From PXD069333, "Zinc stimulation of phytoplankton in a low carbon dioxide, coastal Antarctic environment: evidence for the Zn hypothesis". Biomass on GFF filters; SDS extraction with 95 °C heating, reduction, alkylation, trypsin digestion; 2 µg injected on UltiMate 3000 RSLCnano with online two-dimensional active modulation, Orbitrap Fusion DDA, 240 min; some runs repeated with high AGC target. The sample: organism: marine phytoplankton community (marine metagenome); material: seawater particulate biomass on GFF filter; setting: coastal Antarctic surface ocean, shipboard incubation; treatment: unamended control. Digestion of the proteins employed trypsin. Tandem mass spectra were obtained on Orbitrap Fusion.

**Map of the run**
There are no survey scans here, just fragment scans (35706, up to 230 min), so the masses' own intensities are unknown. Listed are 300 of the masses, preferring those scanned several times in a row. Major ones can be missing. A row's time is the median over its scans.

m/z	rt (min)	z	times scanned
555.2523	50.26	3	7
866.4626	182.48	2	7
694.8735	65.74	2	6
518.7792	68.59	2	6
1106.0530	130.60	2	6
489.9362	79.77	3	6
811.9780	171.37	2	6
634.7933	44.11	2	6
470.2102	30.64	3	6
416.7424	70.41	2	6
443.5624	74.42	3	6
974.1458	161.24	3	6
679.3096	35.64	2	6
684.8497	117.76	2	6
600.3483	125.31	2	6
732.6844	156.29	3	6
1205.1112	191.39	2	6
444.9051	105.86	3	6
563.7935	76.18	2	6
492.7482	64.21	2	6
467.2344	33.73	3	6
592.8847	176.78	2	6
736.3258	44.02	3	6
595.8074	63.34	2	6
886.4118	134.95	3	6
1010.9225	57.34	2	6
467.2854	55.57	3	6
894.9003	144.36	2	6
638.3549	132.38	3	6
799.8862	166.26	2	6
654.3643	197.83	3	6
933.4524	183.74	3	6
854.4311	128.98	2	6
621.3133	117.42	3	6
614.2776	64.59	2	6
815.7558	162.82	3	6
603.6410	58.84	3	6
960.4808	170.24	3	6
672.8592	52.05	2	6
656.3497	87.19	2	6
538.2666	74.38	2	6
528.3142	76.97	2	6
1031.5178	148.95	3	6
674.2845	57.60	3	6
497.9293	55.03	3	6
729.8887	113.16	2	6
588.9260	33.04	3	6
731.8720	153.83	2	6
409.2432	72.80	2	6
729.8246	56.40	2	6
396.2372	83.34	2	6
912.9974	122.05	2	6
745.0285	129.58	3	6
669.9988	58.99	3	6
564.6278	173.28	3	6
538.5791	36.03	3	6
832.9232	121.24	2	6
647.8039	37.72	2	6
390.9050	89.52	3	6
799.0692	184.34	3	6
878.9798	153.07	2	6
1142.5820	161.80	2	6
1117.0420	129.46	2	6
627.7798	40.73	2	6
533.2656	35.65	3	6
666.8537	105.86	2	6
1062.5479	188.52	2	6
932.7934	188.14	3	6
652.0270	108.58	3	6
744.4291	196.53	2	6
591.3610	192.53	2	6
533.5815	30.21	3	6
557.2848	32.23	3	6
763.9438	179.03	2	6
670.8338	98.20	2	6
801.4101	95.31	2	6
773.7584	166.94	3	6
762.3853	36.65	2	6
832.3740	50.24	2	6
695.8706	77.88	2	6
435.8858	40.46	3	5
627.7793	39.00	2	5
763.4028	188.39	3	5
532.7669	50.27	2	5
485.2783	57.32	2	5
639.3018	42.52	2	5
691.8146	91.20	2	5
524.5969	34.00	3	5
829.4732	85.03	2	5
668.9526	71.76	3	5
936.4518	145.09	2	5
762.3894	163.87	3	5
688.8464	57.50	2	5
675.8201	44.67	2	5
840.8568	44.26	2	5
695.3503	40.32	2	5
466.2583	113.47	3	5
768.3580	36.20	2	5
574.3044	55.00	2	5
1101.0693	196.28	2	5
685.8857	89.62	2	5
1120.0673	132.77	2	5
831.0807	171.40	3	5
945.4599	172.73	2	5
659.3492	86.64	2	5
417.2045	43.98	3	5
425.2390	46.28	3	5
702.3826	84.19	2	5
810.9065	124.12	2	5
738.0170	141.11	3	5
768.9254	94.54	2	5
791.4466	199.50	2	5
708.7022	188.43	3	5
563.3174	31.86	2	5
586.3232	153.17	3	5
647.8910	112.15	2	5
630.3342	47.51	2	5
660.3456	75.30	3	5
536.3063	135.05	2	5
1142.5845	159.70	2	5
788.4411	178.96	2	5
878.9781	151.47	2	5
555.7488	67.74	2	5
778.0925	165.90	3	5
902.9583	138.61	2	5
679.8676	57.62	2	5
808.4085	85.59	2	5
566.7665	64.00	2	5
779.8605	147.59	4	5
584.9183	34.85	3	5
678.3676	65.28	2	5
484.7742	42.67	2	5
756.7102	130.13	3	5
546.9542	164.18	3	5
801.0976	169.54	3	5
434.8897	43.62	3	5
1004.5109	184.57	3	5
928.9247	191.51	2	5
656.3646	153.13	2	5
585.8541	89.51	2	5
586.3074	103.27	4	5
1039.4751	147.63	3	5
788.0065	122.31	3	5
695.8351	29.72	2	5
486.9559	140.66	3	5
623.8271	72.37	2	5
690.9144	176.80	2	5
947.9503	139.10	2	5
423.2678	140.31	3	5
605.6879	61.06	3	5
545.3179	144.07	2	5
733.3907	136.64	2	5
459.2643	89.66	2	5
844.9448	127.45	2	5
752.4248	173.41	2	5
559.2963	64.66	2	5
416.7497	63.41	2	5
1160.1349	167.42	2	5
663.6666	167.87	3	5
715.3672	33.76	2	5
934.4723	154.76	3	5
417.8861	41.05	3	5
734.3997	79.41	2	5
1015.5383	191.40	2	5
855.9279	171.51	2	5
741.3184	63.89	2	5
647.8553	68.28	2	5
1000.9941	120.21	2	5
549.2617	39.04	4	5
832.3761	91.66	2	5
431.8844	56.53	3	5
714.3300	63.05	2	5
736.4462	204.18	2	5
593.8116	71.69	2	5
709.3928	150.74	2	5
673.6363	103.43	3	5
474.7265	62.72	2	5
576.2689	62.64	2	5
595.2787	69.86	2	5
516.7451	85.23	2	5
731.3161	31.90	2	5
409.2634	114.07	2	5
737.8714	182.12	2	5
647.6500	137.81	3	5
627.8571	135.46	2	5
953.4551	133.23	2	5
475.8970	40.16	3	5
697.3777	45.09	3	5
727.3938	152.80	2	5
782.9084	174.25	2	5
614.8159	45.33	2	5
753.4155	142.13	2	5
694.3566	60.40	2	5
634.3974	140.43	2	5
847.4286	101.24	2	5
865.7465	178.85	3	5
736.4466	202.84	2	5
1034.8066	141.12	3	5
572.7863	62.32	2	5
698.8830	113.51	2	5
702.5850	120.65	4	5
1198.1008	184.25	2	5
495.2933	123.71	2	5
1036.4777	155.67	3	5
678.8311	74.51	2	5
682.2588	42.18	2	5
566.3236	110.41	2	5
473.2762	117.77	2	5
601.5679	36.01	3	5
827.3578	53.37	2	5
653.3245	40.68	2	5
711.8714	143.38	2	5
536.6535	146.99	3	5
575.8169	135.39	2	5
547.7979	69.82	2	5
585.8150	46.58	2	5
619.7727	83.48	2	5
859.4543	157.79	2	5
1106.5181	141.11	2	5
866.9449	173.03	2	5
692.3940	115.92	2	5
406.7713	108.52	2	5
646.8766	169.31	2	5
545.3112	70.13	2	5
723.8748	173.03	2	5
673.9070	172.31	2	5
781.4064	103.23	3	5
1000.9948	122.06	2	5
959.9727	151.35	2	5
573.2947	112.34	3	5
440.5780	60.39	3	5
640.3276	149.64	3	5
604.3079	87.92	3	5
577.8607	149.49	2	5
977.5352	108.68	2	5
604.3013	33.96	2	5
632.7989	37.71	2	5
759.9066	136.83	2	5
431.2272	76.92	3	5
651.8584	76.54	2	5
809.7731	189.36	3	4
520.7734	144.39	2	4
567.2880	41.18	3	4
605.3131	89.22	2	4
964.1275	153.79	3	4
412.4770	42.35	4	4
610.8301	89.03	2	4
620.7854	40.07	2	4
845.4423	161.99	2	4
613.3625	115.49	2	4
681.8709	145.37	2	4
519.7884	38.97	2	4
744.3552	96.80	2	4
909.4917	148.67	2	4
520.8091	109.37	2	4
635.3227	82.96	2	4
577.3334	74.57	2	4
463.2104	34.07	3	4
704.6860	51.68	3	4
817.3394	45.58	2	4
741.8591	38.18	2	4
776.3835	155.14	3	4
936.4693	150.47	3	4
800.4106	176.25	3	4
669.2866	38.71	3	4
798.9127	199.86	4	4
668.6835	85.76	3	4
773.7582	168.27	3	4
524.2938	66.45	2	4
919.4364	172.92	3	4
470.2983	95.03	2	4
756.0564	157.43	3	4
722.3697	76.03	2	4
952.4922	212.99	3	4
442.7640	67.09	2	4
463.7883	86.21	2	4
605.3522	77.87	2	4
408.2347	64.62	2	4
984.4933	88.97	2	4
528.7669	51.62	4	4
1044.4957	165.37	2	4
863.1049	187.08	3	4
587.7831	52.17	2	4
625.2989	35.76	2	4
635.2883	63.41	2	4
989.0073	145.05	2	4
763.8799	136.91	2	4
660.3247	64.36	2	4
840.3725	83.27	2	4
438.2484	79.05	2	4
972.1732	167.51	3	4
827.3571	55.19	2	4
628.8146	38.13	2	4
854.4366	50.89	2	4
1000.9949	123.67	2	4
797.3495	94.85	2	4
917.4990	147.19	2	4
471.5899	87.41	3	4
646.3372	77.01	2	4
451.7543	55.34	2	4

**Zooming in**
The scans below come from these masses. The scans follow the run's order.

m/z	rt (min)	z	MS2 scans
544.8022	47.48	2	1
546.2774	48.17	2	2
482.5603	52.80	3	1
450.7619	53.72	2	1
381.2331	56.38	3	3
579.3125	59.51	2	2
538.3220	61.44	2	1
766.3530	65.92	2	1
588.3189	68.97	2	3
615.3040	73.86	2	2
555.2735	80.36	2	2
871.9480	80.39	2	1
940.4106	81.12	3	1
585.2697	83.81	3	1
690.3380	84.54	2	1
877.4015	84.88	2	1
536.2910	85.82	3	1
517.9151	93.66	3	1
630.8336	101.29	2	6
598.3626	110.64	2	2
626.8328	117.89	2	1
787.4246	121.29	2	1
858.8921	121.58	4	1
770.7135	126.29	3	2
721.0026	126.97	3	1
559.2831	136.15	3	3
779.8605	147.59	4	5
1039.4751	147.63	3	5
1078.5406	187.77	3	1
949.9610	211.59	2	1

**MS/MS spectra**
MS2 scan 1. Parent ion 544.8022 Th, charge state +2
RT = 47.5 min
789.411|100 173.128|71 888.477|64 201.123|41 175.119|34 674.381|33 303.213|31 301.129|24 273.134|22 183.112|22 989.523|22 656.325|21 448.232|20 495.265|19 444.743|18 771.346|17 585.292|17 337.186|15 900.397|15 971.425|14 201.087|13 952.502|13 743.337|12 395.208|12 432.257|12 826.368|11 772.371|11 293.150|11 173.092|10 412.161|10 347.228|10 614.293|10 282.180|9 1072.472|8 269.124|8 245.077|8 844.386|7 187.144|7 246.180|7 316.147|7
Peak assignments: no assignments
Potential peptides: no confident match

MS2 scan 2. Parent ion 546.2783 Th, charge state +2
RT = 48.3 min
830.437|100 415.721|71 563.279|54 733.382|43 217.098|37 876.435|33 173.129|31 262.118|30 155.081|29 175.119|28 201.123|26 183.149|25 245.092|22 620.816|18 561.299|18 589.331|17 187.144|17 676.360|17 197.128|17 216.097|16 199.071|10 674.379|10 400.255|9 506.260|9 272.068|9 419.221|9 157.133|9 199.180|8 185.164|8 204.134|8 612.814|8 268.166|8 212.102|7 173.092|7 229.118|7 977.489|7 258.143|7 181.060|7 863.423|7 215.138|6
Peak assignments:
204.13 y2
419.22 y5
506.26 y6
563.28 y7
676.36 y8
733.38 y9
830.44 y10
415.72 y10(2+)
262.12 b2
245.09 b2-17
155.08 PG internal
212.10 NP internal
216.10 GGT internal
258.14 LGS internal
268.17 PGL internal
Potential peptides:
1) FNPGLGSGGTGK 0.99

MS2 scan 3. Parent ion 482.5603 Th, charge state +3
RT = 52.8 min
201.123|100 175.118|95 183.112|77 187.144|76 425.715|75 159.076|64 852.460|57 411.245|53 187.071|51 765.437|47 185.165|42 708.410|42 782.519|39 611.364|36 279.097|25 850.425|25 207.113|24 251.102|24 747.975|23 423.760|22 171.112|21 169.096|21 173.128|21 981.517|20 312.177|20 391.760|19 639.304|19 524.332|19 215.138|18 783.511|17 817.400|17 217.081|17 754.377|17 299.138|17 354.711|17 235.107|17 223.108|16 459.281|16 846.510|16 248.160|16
Peak assignments:
175.12 y1
312.18 y2
411.25 y3
852.46 y8
981.52 y9
187.07 b2
159.08 a2
Potential peptides:
1) ADYDETGPSVVHR 0.85
2) none of these 0.15

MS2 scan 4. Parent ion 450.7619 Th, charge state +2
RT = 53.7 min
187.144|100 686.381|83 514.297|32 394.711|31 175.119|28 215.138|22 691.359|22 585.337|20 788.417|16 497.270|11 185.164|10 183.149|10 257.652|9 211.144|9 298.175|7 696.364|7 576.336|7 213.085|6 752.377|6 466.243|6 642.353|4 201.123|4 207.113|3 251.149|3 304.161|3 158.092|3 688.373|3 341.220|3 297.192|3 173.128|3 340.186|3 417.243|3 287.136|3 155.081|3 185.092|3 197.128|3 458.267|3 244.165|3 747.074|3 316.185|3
Peak assignments:
175.12 y1
304.16 y2
417.24 y3
514.30 y4
257.65 y4(2+)
585.34 y5
686.38 y6
215.14 b2
316.19 b3
158.09 y1-17
287.14 y2-17
497.27 y4-17
197.13 b2-18
298.18 b3-18
187.14 a2
183.15 PL-28 internal
211.14 PL internal
340.19 PLE internal
Potential peptides:
1) TLTAPLER 0.99

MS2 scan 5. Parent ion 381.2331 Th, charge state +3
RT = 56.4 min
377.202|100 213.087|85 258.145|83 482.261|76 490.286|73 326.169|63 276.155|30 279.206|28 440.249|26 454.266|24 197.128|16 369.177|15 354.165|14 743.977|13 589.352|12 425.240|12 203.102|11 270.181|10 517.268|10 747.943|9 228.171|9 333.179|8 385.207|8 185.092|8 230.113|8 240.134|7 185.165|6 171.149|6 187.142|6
Peak assignments:
276.16 y2
377.20 y3
490.29 y4
589.35 y5
228.17 b2
440.25 b4
258.15 y2-18
185.09 PD-28 internal
213.09 PD internal
326.17 PDL internal
425.24 PDLV internal
454.27 KPDL internal
Potential peptides:
1) VKPDLVITEK 0.99

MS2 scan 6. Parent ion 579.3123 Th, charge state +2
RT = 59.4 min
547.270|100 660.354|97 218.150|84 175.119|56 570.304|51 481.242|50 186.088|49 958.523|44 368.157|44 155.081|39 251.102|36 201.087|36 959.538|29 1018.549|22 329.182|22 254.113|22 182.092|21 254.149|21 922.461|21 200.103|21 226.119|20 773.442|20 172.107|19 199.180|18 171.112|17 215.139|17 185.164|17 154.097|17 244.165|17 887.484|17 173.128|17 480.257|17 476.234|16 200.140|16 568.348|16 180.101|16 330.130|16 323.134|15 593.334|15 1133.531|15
Peak assignments:
218.15 y2
476.23 y4
547.27 y5
660.35 y6
773.44 y7
887.48 y8
958.52 y9
200.10 b2
200.14 y2-18
329.18 y3-18
182.09 b2-18
254.11 b3-17
368.16 b4-17
480.26 b5-18
481.24 b5-17
593.33 b6-18
922.46 b9-18
172.11 a2
570.30 p-18(2+)
186.09 AN internal
201.09 AE internal
330.13 AEE internal
Potential peptides:
1) QAANIIAEEAK 0.99

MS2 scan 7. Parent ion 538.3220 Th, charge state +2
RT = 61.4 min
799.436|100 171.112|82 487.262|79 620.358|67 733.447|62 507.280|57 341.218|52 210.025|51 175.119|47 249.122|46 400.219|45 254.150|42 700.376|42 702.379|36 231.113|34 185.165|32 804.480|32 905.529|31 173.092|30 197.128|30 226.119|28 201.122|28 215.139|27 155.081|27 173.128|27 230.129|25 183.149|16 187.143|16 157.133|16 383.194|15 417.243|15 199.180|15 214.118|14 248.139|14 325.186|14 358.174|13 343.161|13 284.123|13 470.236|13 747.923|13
Peak assignments:
507.28 y5
620.36 y6
733.45 y7
804.48 y8
905.53 y9
171.11 b2
201.12 y2-17
254.15 b3-18
325.19 b4-18
Potential peptides:
1) VATAILSTTAK 0.98

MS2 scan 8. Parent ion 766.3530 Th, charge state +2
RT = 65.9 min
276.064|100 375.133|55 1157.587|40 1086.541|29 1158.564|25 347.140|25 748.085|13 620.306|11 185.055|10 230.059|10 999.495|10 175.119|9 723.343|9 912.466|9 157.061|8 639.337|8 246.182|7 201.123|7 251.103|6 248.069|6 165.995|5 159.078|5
Peak assignments:
246.18 y2
912.47 y8
999.50 y9
1086.54 y10
1157.59 y11
276.06 b2
375.13 b3
620.31 y12-17(2+)
248.07 a2
347.14 a3
159.08 AS internal
Potential peptides:
1) C[Carbamidomethyl]DVASSTSAYTE[Methyl]VK 0.30
2) none of these 0.70

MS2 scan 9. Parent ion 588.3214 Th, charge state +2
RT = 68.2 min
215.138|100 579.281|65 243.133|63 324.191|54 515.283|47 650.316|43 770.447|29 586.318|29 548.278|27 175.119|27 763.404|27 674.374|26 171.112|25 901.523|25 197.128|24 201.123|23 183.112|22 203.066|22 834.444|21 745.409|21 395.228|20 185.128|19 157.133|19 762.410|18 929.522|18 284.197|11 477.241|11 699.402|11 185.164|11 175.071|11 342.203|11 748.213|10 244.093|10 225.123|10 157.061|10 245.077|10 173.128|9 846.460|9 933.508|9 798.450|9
Peak assignments:
579.28 y5
650.32 y6
763.40 y7
834.44 y8
933.51 y9
243.13 b2
342.20 b3
586.32 y6-64
699.40 y7-64
770.45 y8-64
515.28 y10-17(2+)
225.12 b2-18
324.19 b3-18
395.23 b4-18
215.14 a2
157.13 AL-28 internal
171.11 VA internal
185.13 AL internal
284.20 IVA internal
Potential peptides:
1) EIVALAPSTM[Oxidation]K 0.99

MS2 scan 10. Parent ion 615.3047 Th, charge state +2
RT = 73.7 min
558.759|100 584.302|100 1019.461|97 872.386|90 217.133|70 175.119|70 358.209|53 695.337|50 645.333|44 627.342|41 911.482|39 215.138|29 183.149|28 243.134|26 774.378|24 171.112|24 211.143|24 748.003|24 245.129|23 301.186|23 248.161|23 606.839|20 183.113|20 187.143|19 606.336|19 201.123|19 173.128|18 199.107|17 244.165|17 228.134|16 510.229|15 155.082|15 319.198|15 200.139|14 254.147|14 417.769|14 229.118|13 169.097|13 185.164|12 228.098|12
Peak assignments:
244.17 y2
301.19 y3
584.30 y6
1019.46 y9
510.23 y9(2+)
558.76 y10(2+)
211.14 b2
358.21 b3
872.39 b7
695.34 y7-17
183.15 a2
155.08 GP internal
217.13 PF-28 internal
245.13 PF internal
Potential peptides:
1) LPFC[Carbamidomethyl]QPEGGPK 0.99

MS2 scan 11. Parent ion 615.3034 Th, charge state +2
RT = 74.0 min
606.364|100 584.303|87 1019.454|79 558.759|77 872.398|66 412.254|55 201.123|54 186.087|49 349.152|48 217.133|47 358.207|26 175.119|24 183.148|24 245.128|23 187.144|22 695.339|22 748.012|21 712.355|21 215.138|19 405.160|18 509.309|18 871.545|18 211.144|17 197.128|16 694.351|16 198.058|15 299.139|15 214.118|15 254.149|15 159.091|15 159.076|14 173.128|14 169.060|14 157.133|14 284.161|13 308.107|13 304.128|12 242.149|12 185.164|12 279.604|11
The same precursor as scan 10 and at about the same time. Shared peaks include scan 10's b2, b3, b7, y6, y9 and y10(2+).
Peak assignments:
584.30 y6
712.36 y7
1019.45 y9
558.76 y10(2+)
211.14 b2
358.21 b3
872.40 b7
284.16 y3-17
694.35 y7-18
695.34 y7-17
183.15 a2
405.16 PFC[Carbamidomethyl] internal
Potential peptides:
1) LPFC[Carbamidomethyl]QPEGGPK 0.99

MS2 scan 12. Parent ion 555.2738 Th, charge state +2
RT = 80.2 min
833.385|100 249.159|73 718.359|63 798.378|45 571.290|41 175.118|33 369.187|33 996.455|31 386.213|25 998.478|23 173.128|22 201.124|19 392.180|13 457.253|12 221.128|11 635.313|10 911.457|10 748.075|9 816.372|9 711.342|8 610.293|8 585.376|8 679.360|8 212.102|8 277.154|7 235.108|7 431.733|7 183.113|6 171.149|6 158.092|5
Peak assignments:
175.12 y1
386.21 y3
457.25 y4
571.29 y5
718.36 y6
833.39 y7
996.46 y8
277.15 b2
392.18 b3
158.09 y1-17
369.19 y3-17
249.16 a2
212.10 PN internal
Potential peptides:
1) LYDFNAPNR 0.99

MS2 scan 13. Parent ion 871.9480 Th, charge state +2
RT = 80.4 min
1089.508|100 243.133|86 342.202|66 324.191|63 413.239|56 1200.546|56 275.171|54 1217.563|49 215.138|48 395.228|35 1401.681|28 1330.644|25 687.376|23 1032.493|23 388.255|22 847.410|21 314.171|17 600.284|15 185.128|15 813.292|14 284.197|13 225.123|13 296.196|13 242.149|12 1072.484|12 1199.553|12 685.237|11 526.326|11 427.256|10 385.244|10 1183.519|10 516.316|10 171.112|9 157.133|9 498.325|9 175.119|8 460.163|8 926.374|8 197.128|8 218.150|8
Peak assignments:
218.15 y2
275.17 y3
388.26 y4
516.32 y5
687.38 y7
847.41 y8
1032.49 y10
1089.51 y11
1217.56 y12
1330.64 y13
1401.68 y14
243.13 b2
342.20 b3
413.24 b4
526.33 b5
1072.48 y11-17
1200.55 y12-17
225.12 b2-18
324.19 b3-18
395.23 b4-18
215.14 a2
385.24 a4
498.33 a5
157.13 AI-28 internal
171.11 VA internal
185.13 AI internal
242.15 IQ internal
284.20 LVA internal
460.16 QC[Carbamidomethyl]GN internal
Potential peptides:
1) ELVAIQGGQC[Carbamidomethyl]GNQIGAK 0.99

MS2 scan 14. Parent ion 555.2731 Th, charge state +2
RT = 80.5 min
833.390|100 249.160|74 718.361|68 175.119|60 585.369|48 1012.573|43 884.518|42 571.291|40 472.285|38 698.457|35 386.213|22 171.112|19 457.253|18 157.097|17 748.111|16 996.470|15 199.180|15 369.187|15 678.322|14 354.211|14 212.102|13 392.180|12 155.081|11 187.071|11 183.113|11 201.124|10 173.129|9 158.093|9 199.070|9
Same precursor as scan 12 and at about the same time. The peaks in common include scan 12's b3, y1, y3, y4, y5, y6 and y7.
Peak assignments:
175.12 y1
386.21 y3
457.25 y4
571.29 y5
718.36 y6
833.39 y7
392.18 b3
158.09 y1-17
369.19 y3-17
249.16 a2
212.10 PN internal
Potential peptides:
1) LYDFNAPNR 0.99

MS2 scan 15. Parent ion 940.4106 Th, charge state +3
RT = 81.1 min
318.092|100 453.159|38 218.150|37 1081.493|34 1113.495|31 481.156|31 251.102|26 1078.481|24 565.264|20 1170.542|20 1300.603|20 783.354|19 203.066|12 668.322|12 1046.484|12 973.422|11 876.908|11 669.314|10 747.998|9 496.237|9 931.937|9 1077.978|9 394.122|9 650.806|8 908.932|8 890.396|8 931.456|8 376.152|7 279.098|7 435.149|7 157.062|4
Peak assignments:
218.15 y2
496.24 y4
668.32 y6
783.35 y7
1078.48 y10
1077.98 y19(2+)
Potential peptides:
1) SGDYLENDM[Oxidation]NVAYRPSHADATYDAK 0.90

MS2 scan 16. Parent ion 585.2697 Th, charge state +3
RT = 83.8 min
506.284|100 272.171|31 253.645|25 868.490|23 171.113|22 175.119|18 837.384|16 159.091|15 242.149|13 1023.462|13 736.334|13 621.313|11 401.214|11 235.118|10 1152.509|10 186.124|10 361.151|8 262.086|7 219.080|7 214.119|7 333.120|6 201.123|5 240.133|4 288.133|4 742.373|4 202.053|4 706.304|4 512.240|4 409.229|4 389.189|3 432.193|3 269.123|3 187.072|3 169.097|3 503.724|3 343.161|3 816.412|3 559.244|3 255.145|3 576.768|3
Peak assignments:
175.12 y1
272.17 y2
409.23 y3
506.28 y4
253.65 y4(2+)
621.31 y5
736.33 y6
837.38 y7
1023.46 y8
512.24 y8(2+)
1152.51 y9
255.15 y2-17
503.72 y8-17(2+)
186.12 NV-28 internal
214.12 NV internal
235.12 PH internal
288.13 WT internal
343.16 NVE internal
159.09 imm(W)
Potential peptides:
1) WAMNVEWTDDPHPR 0.90

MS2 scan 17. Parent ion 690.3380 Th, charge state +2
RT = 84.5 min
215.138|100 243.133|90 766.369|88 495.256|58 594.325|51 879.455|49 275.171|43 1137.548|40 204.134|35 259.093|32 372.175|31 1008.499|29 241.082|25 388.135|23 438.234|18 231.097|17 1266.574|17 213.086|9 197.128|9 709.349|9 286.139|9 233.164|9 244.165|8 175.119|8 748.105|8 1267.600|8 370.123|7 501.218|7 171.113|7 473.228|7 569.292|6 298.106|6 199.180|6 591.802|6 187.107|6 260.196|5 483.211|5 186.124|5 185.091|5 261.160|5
Peak assignments:
204.13 y2
275.17 y3
438.23 y4
495.26 y5
594.33 y6
709.35 y7
766.37 y8
879.46 y9
1008.50 y10
1137.55 y11
1266.57 y12
243.13 b2
372.18 b3
501.22 b4
186.12 y2-18
187.11 y2-17
483.21 b4-18
215.14 a2
171.11 LG internal
231.10 EE-28 internal
241.08 EE-18 internal
259.09 EE internal
286.14 LGD internal
370.12 EEE-18 internal
388.14 EEE internal
Potential peptides:
1) IEEELGDVGYAGK 0.99

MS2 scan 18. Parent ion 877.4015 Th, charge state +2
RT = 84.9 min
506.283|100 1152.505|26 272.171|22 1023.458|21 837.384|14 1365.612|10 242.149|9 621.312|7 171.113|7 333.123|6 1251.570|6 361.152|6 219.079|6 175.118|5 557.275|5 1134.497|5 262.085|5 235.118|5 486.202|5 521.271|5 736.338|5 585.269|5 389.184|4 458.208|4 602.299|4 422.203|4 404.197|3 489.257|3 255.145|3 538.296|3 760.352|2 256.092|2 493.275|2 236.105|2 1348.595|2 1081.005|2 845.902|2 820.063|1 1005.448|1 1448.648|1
The same neutral mass as scan 16, at another charge. The peaks in common include scan 16's y1, y2, y4, y5, y6, y7, y8 and y9.
Peak assignments:
175.12 y1
272.17 y2
506.28 y4
621.31 y5
736.34 y6
837.38 y7
1023.46 y8
1152.51 y9
1251.57 y10
1365.61 y11
255.15 y2-17
489.26 y4-17
1005.45 y8-18
1134.50 y9-18
1348.60 y11-17
235.12 PH internal
Potential peptides:
1) WAMNVEWTDDPHPR 0.90

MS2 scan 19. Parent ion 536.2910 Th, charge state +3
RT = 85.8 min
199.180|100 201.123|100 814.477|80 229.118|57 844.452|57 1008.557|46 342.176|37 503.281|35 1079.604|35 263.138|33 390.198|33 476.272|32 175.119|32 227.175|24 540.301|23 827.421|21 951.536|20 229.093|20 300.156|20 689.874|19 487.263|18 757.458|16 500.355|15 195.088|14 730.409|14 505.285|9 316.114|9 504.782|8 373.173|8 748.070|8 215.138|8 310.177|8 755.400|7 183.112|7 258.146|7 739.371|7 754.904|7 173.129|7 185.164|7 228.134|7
Peak assignments:
175.12 y1
500.36 y4
757.46 y6
814.48 y7
951.54 y8
476.27 y8(2+)
1008.56 y9
504.78 y9(2+)
1079.60 y10
540.30 y10(2+)
689.87 y13(2+)
229.12 b2
300.16 b3
201.12 a2
195.09 GH internal
199.18 LI-28 internal
227.18 LI internal
316.11 EAD internal
505.29 y9(2+) isotope
Potential peptides:
1) VEADIAGHGQEVLIR 0.99

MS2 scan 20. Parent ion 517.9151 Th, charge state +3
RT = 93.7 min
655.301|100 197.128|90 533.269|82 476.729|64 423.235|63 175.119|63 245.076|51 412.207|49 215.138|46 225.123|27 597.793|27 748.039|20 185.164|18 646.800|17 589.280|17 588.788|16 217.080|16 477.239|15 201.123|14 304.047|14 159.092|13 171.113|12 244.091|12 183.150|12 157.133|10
Peak assignments:
175.12 y1
423.24 y3
412.21 y6(2+)
476.73 y7(2+)
533.27 y8(2+)
597.79 y9(2+)
655.30 y10(2+)
588.79 y9-18(2+)
589.28 y9-17(2+)
646.80 y10-17(2+)
225.12 b2-18
215.14 a2
217.08 DE-28 internal
245.08 DE internal
Potential peptides:
1) ELDELEREDFTR 0.99

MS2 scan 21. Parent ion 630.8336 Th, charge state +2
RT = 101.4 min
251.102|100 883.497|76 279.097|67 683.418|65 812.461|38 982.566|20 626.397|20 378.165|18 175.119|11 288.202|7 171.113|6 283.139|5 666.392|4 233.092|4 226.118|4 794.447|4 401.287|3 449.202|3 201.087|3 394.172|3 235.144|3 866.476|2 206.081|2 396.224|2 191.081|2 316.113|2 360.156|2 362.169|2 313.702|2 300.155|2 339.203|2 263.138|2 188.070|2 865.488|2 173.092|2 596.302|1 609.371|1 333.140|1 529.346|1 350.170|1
Peak assignments:
175.12 y1
288.20 y2
401.29 y3
529.35 y4
626.40 y5
313.70 y5(2+)
683.42 y6
812.46 y7
883.50 y8
982.57 y9
279.10 b2
378.17 b3
449.20 b4
609.37 y5-17
666.39 y6-17
794.45 y7-18
865.49 y8-18
866.48 y8-17
360.16 b3-18
251.10 a2
350.17 a3
171.11 VA internal
173.09 AE-28 internal
201.09 AE internal
226.12 PQ internal
235.14 YV-28 internal
263.14 YV internal
283.14 GPQ internal
300.16 VAE internal
339.20 PQI internal
396.22 GPQI internal
Potential peptides:
1) DYVAEGPQILR 0.99

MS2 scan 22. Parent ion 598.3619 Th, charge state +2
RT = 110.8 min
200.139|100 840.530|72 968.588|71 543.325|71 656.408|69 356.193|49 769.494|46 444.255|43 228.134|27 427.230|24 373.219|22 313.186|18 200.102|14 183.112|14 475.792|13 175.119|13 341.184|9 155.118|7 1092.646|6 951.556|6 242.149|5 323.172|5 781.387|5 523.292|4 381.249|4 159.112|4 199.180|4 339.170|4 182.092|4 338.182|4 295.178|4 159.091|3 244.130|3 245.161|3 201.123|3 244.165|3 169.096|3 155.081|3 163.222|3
Peak assignments:
175.12 y1
543.33 y5
656.41 y6
769.49 y7
840.53 y8
242.15 b2
356.19 b3
427.23 b4
338.18 b3-18
523.29 b5-17
169.10 AP internal
Potential peptides:
1) LQNALLLAPSR 0.99

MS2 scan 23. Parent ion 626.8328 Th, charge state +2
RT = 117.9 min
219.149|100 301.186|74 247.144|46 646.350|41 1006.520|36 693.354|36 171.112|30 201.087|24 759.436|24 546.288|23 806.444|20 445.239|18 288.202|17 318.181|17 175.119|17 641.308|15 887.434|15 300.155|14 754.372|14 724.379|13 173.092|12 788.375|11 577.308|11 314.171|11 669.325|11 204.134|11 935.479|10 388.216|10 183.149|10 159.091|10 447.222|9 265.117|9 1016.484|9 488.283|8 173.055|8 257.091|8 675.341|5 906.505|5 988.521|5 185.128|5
Peak assignments:
204.13 y2
301.19 y3
388.22 y4
445.24 y5
546.29 y6
693.35 y7
806.44 y8
935.48 y9
1006.52 y10
247.14 b2
318.18 b3
447.22 b4
675.34 y7-18
219.15 a2
171.11 VA internal
173.09 AE-28 internal
201.09 AE internal
300.16 VAE internal
314.17 AEI internal
Potential peptides:
1) FVAEIFTGSPGK 0.99

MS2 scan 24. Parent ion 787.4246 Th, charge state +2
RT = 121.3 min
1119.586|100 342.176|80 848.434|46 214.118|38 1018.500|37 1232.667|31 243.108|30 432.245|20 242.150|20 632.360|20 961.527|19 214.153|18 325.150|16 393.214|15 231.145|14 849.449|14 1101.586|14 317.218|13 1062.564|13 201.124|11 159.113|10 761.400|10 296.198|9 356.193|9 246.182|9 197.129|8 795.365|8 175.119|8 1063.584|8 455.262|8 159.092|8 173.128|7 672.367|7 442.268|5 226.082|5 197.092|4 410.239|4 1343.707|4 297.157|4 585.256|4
Peak assignments: no assignments
Potential peptides: not identified

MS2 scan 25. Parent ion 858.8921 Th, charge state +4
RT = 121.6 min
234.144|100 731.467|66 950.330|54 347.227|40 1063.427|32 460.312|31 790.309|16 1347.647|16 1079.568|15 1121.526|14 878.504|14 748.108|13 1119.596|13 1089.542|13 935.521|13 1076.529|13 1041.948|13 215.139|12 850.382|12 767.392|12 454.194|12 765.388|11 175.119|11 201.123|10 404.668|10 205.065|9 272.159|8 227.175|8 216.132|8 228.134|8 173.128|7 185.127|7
Peak assignments:
234.14 y2
347.23 y3
460.31 y4
731.47 y7
878.50 y8
935.52 y9
1079.57 y11
1121.53 y23(2+)
790.31 b7
950.33 b8
1063.43 b9
216.13 y2-18
767.39 y17-18(2+)
1089.54 y23-64(2+)
173.13 SL-28 internal
201.12 SL internal
205.07 GM[Oxidation] internal
215.14 TL internal
227.18 LL internal
228.13 LGG internal
272.16 GTL internal
Potential peptides:
1) KEAEGC[Carbamidomethyl]DC[Carbamidomethyl]LQGFTM[Oxidation]THSLGGGTGSGM[Oxidation]GTLLISK 0.90

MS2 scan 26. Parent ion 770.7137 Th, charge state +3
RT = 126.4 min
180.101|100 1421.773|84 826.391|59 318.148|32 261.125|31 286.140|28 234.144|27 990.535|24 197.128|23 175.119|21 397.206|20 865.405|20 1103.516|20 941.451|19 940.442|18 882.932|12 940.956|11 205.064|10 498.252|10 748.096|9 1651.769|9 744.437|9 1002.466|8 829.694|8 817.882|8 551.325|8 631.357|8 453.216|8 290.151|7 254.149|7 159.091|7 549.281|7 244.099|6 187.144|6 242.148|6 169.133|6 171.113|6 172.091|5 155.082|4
Peak assignments:
234.14 y2
397.21 y3
498.25 y4
865.41 y7
1002.47 y8
1103.52 y9
1651.77 y15
826.39 y15(2+)
882.93 y16(2+)
940.44 y17(2+)
261.13 b2
318.15 b3
817.88 y15-17(2+)
197.13 b2-64
254.15 b3-64
290.15 a3
286.14 GLD internal
Potential peptides:
1) IM[Oxidation]GLDLPSGGHLTHGFYTYSK 0.99

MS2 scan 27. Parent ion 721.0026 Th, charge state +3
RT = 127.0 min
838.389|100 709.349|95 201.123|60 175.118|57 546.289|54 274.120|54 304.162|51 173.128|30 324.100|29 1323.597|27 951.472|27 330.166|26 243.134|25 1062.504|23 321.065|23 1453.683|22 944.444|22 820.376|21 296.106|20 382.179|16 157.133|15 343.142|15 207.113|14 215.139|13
Peak assignments:
175.12 y1
304.16 y2
546.29 y4
709.35 y5
951.47 y7
944.44 y14(2+)
274.12 b2
838.39 b6
1323.60 b10
1062.50 y8-17
820.38 b6-18
215.14 LE-28 internal
243.13 LE internal
296.11 C[Carbamidomethyl]Y-28 internal
321.07 C[Carbamidomethyl]C[Carbamidomethyl] internal
324.10 C[Carbamidomethyl]Y internal
Potential peptides:
1) IC[Carbamidomethyl]C[Carbamidomethyl]YLKEDQLEYLEER 0.99

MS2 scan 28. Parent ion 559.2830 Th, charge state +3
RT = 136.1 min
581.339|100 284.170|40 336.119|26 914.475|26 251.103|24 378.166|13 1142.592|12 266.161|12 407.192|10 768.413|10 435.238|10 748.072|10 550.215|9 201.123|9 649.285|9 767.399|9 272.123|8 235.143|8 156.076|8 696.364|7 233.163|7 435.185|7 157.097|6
Peak assignments:
284.17 y2
581.34 y5
696.36 y6
767.40 y7
914.48 y8
1142.59 y10
157.10 b2
272.12 b3
435.19 b4
649.29 b6
266.16 y2-18
407.19 a4
201.12 SI internal
336.12 GDY internal
378.17 DYV internal
Potential peptides:
1) VGDYVDIFAN[Deamidated]PSIHK 0.99

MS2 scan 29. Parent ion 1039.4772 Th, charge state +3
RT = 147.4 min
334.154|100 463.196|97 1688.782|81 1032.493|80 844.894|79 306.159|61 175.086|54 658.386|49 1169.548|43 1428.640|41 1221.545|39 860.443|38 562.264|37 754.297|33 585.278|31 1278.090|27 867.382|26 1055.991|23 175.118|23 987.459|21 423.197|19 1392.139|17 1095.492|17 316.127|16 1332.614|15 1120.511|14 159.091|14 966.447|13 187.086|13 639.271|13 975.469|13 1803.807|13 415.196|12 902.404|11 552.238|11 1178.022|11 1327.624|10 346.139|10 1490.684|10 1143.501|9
Peak assignments:
175.12 y1
658.39 y5
860.44 y7
975.47 y8
1032.49 y9
1169.55 y10
585.28 y10(2+)
1332.61 y11
1490.68 y13
1688.78 y15
844.89 y15(2+)
1803.81 y16
902.40 y16(2+)
987.46 y18(2+)
1055.99 y19(2+)
1120.51 y20(2+)
1178.02 y21(2+)
1221.55 y22(2+)
1278.09 y23(2+)
1327.62 y24(2+)
1392.14 y25(2+)
334.15 b2
463.20 b3
562.26 b4
1143.50 b9
1428.64 b12
306.16 a2
316.13 WE internal
415.20 WEV internal
423.20 HGID internal
159.09 imm(W)
Potential peptides:
1) FWEVISDEHGIDPTGTYHGDSDLQLER 0.99

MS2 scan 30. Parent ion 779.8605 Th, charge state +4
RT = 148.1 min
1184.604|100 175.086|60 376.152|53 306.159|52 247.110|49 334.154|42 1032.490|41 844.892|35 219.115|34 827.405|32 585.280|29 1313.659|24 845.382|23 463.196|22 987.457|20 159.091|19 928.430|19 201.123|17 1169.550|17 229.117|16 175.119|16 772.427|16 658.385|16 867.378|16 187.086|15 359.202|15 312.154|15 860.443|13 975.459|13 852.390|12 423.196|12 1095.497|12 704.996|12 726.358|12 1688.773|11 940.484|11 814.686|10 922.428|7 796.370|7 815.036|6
The same neutral mass as scan 29, at another charge. Shared peaks include scan 29's y7, y8, y9, y10, y10(2+), y15, y15(2+) and y18(2+).
Peak assignments:
175.12 y1
658.39 y5
860.44 y7
975.46 y8
1032.49 y9
1169.55 y10
585.28 y10(2+)
796.37 y14(2+)
1688.77 y15
844.89 y15(2+)
987.46 y18(2+)
814.69 y22(3+)
852.39 y23(3+)
928.43 y25(3+)
334.15 b2
463.20 b3
306.16 a2
201.12 IS internal
229.12 EV internal
423.20 HGID internal
159.09 imm(W)
Potential peptides:
1) FWEVISDEHGIDPTGTYHGDSDLQLER 0.99

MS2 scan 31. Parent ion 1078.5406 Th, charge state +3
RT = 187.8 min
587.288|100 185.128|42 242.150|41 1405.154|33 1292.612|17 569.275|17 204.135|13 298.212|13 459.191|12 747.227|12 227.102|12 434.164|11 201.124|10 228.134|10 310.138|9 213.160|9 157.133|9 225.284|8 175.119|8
Peak assignments: no assignments
Potential peptides: no peptide assigned

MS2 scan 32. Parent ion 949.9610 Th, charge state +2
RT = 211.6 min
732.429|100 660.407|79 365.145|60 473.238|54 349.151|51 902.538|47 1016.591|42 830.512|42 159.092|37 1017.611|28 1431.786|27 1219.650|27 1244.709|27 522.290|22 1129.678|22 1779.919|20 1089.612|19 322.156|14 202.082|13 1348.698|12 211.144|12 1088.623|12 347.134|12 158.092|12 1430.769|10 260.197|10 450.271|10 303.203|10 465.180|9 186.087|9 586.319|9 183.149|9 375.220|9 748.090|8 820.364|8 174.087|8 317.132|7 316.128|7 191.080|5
Peak assignments:
260.20 y2
375.22 y3
522.29 y4
732.43 y6
902.54 y8
1088.62 y9
1219.65 y10
1348.70 y11
202.08 b2
365.15 b3
347.13 b3-18
174.09 a2
183.15 LP-28 internal
211.14 LP internal
316.13 WE internal
473.24 PLFD internal
586.32 PLFDI internal
159.09 imm(W)
Potential peptides:
1) NSYWEMWGLPLFDIK 0.99

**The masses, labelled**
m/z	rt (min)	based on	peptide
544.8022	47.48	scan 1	unknown
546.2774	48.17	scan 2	FNPGLGSGGTGK
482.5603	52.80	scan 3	ADYDETGPSVVHR
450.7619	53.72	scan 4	TLTAPLER
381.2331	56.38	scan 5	VKPDLVITEK
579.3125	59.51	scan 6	QAANIIAEEAK
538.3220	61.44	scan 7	VATAILSTTAK
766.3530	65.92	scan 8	C[Carbamidomethyl]DVASSTSAYTE[Methyl]VK (only a guess)
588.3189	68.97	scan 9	EIVALAPSTM[Oxidation]K
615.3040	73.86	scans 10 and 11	LPFC[Carbamidomethyl]QPEGGPK
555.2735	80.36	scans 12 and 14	LYDFNAPNR
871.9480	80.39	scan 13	ELVAIQGGQC[Carbamidomethyl]GNQIGAK
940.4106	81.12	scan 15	SGDYLENDM[Oxidation]NVAYRPSHADATYDAK
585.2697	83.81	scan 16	WAMNVEWTDDPHPR
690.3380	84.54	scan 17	IEEELGDVGYAGK
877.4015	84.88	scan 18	WAMNVEWTDDPHPR
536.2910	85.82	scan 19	VEADIAGHGQEVLIR
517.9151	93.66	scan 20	ELDELEREDFTR
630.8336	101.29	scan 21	DYVAEGPQILR
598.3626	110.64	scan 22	LQNALLLAPSR
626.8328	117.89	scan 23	FVAEIFTGSPGK
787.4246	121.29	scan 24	unknown
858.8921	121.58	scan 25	KEAEGC[Carbamidomethyl]DC[Carbamidomethyl]LQGFTM[Oxidation]THSLGGGTGSGM[Oxidation]GTLLISK
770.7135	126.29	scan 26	IM[Oxidation]GLDLPSGGHLTHGFYTYSK
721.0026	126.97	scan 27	IC[Carbamidomethyl]C[Carbamidomethyl]YLKEDQLEYLEER
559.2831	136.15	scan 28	VGDYVDIFAN[Deamidated]PSIHK
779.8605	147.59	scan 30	FWEVISDEHGIDPTGTYHGDSDLQLER
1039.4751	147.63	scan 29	FWEVISDEHGIDPTGTYHGDSDLQLER
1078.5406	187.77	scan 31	unknown
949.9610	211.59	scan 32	NSYWEMWGLPLFDIK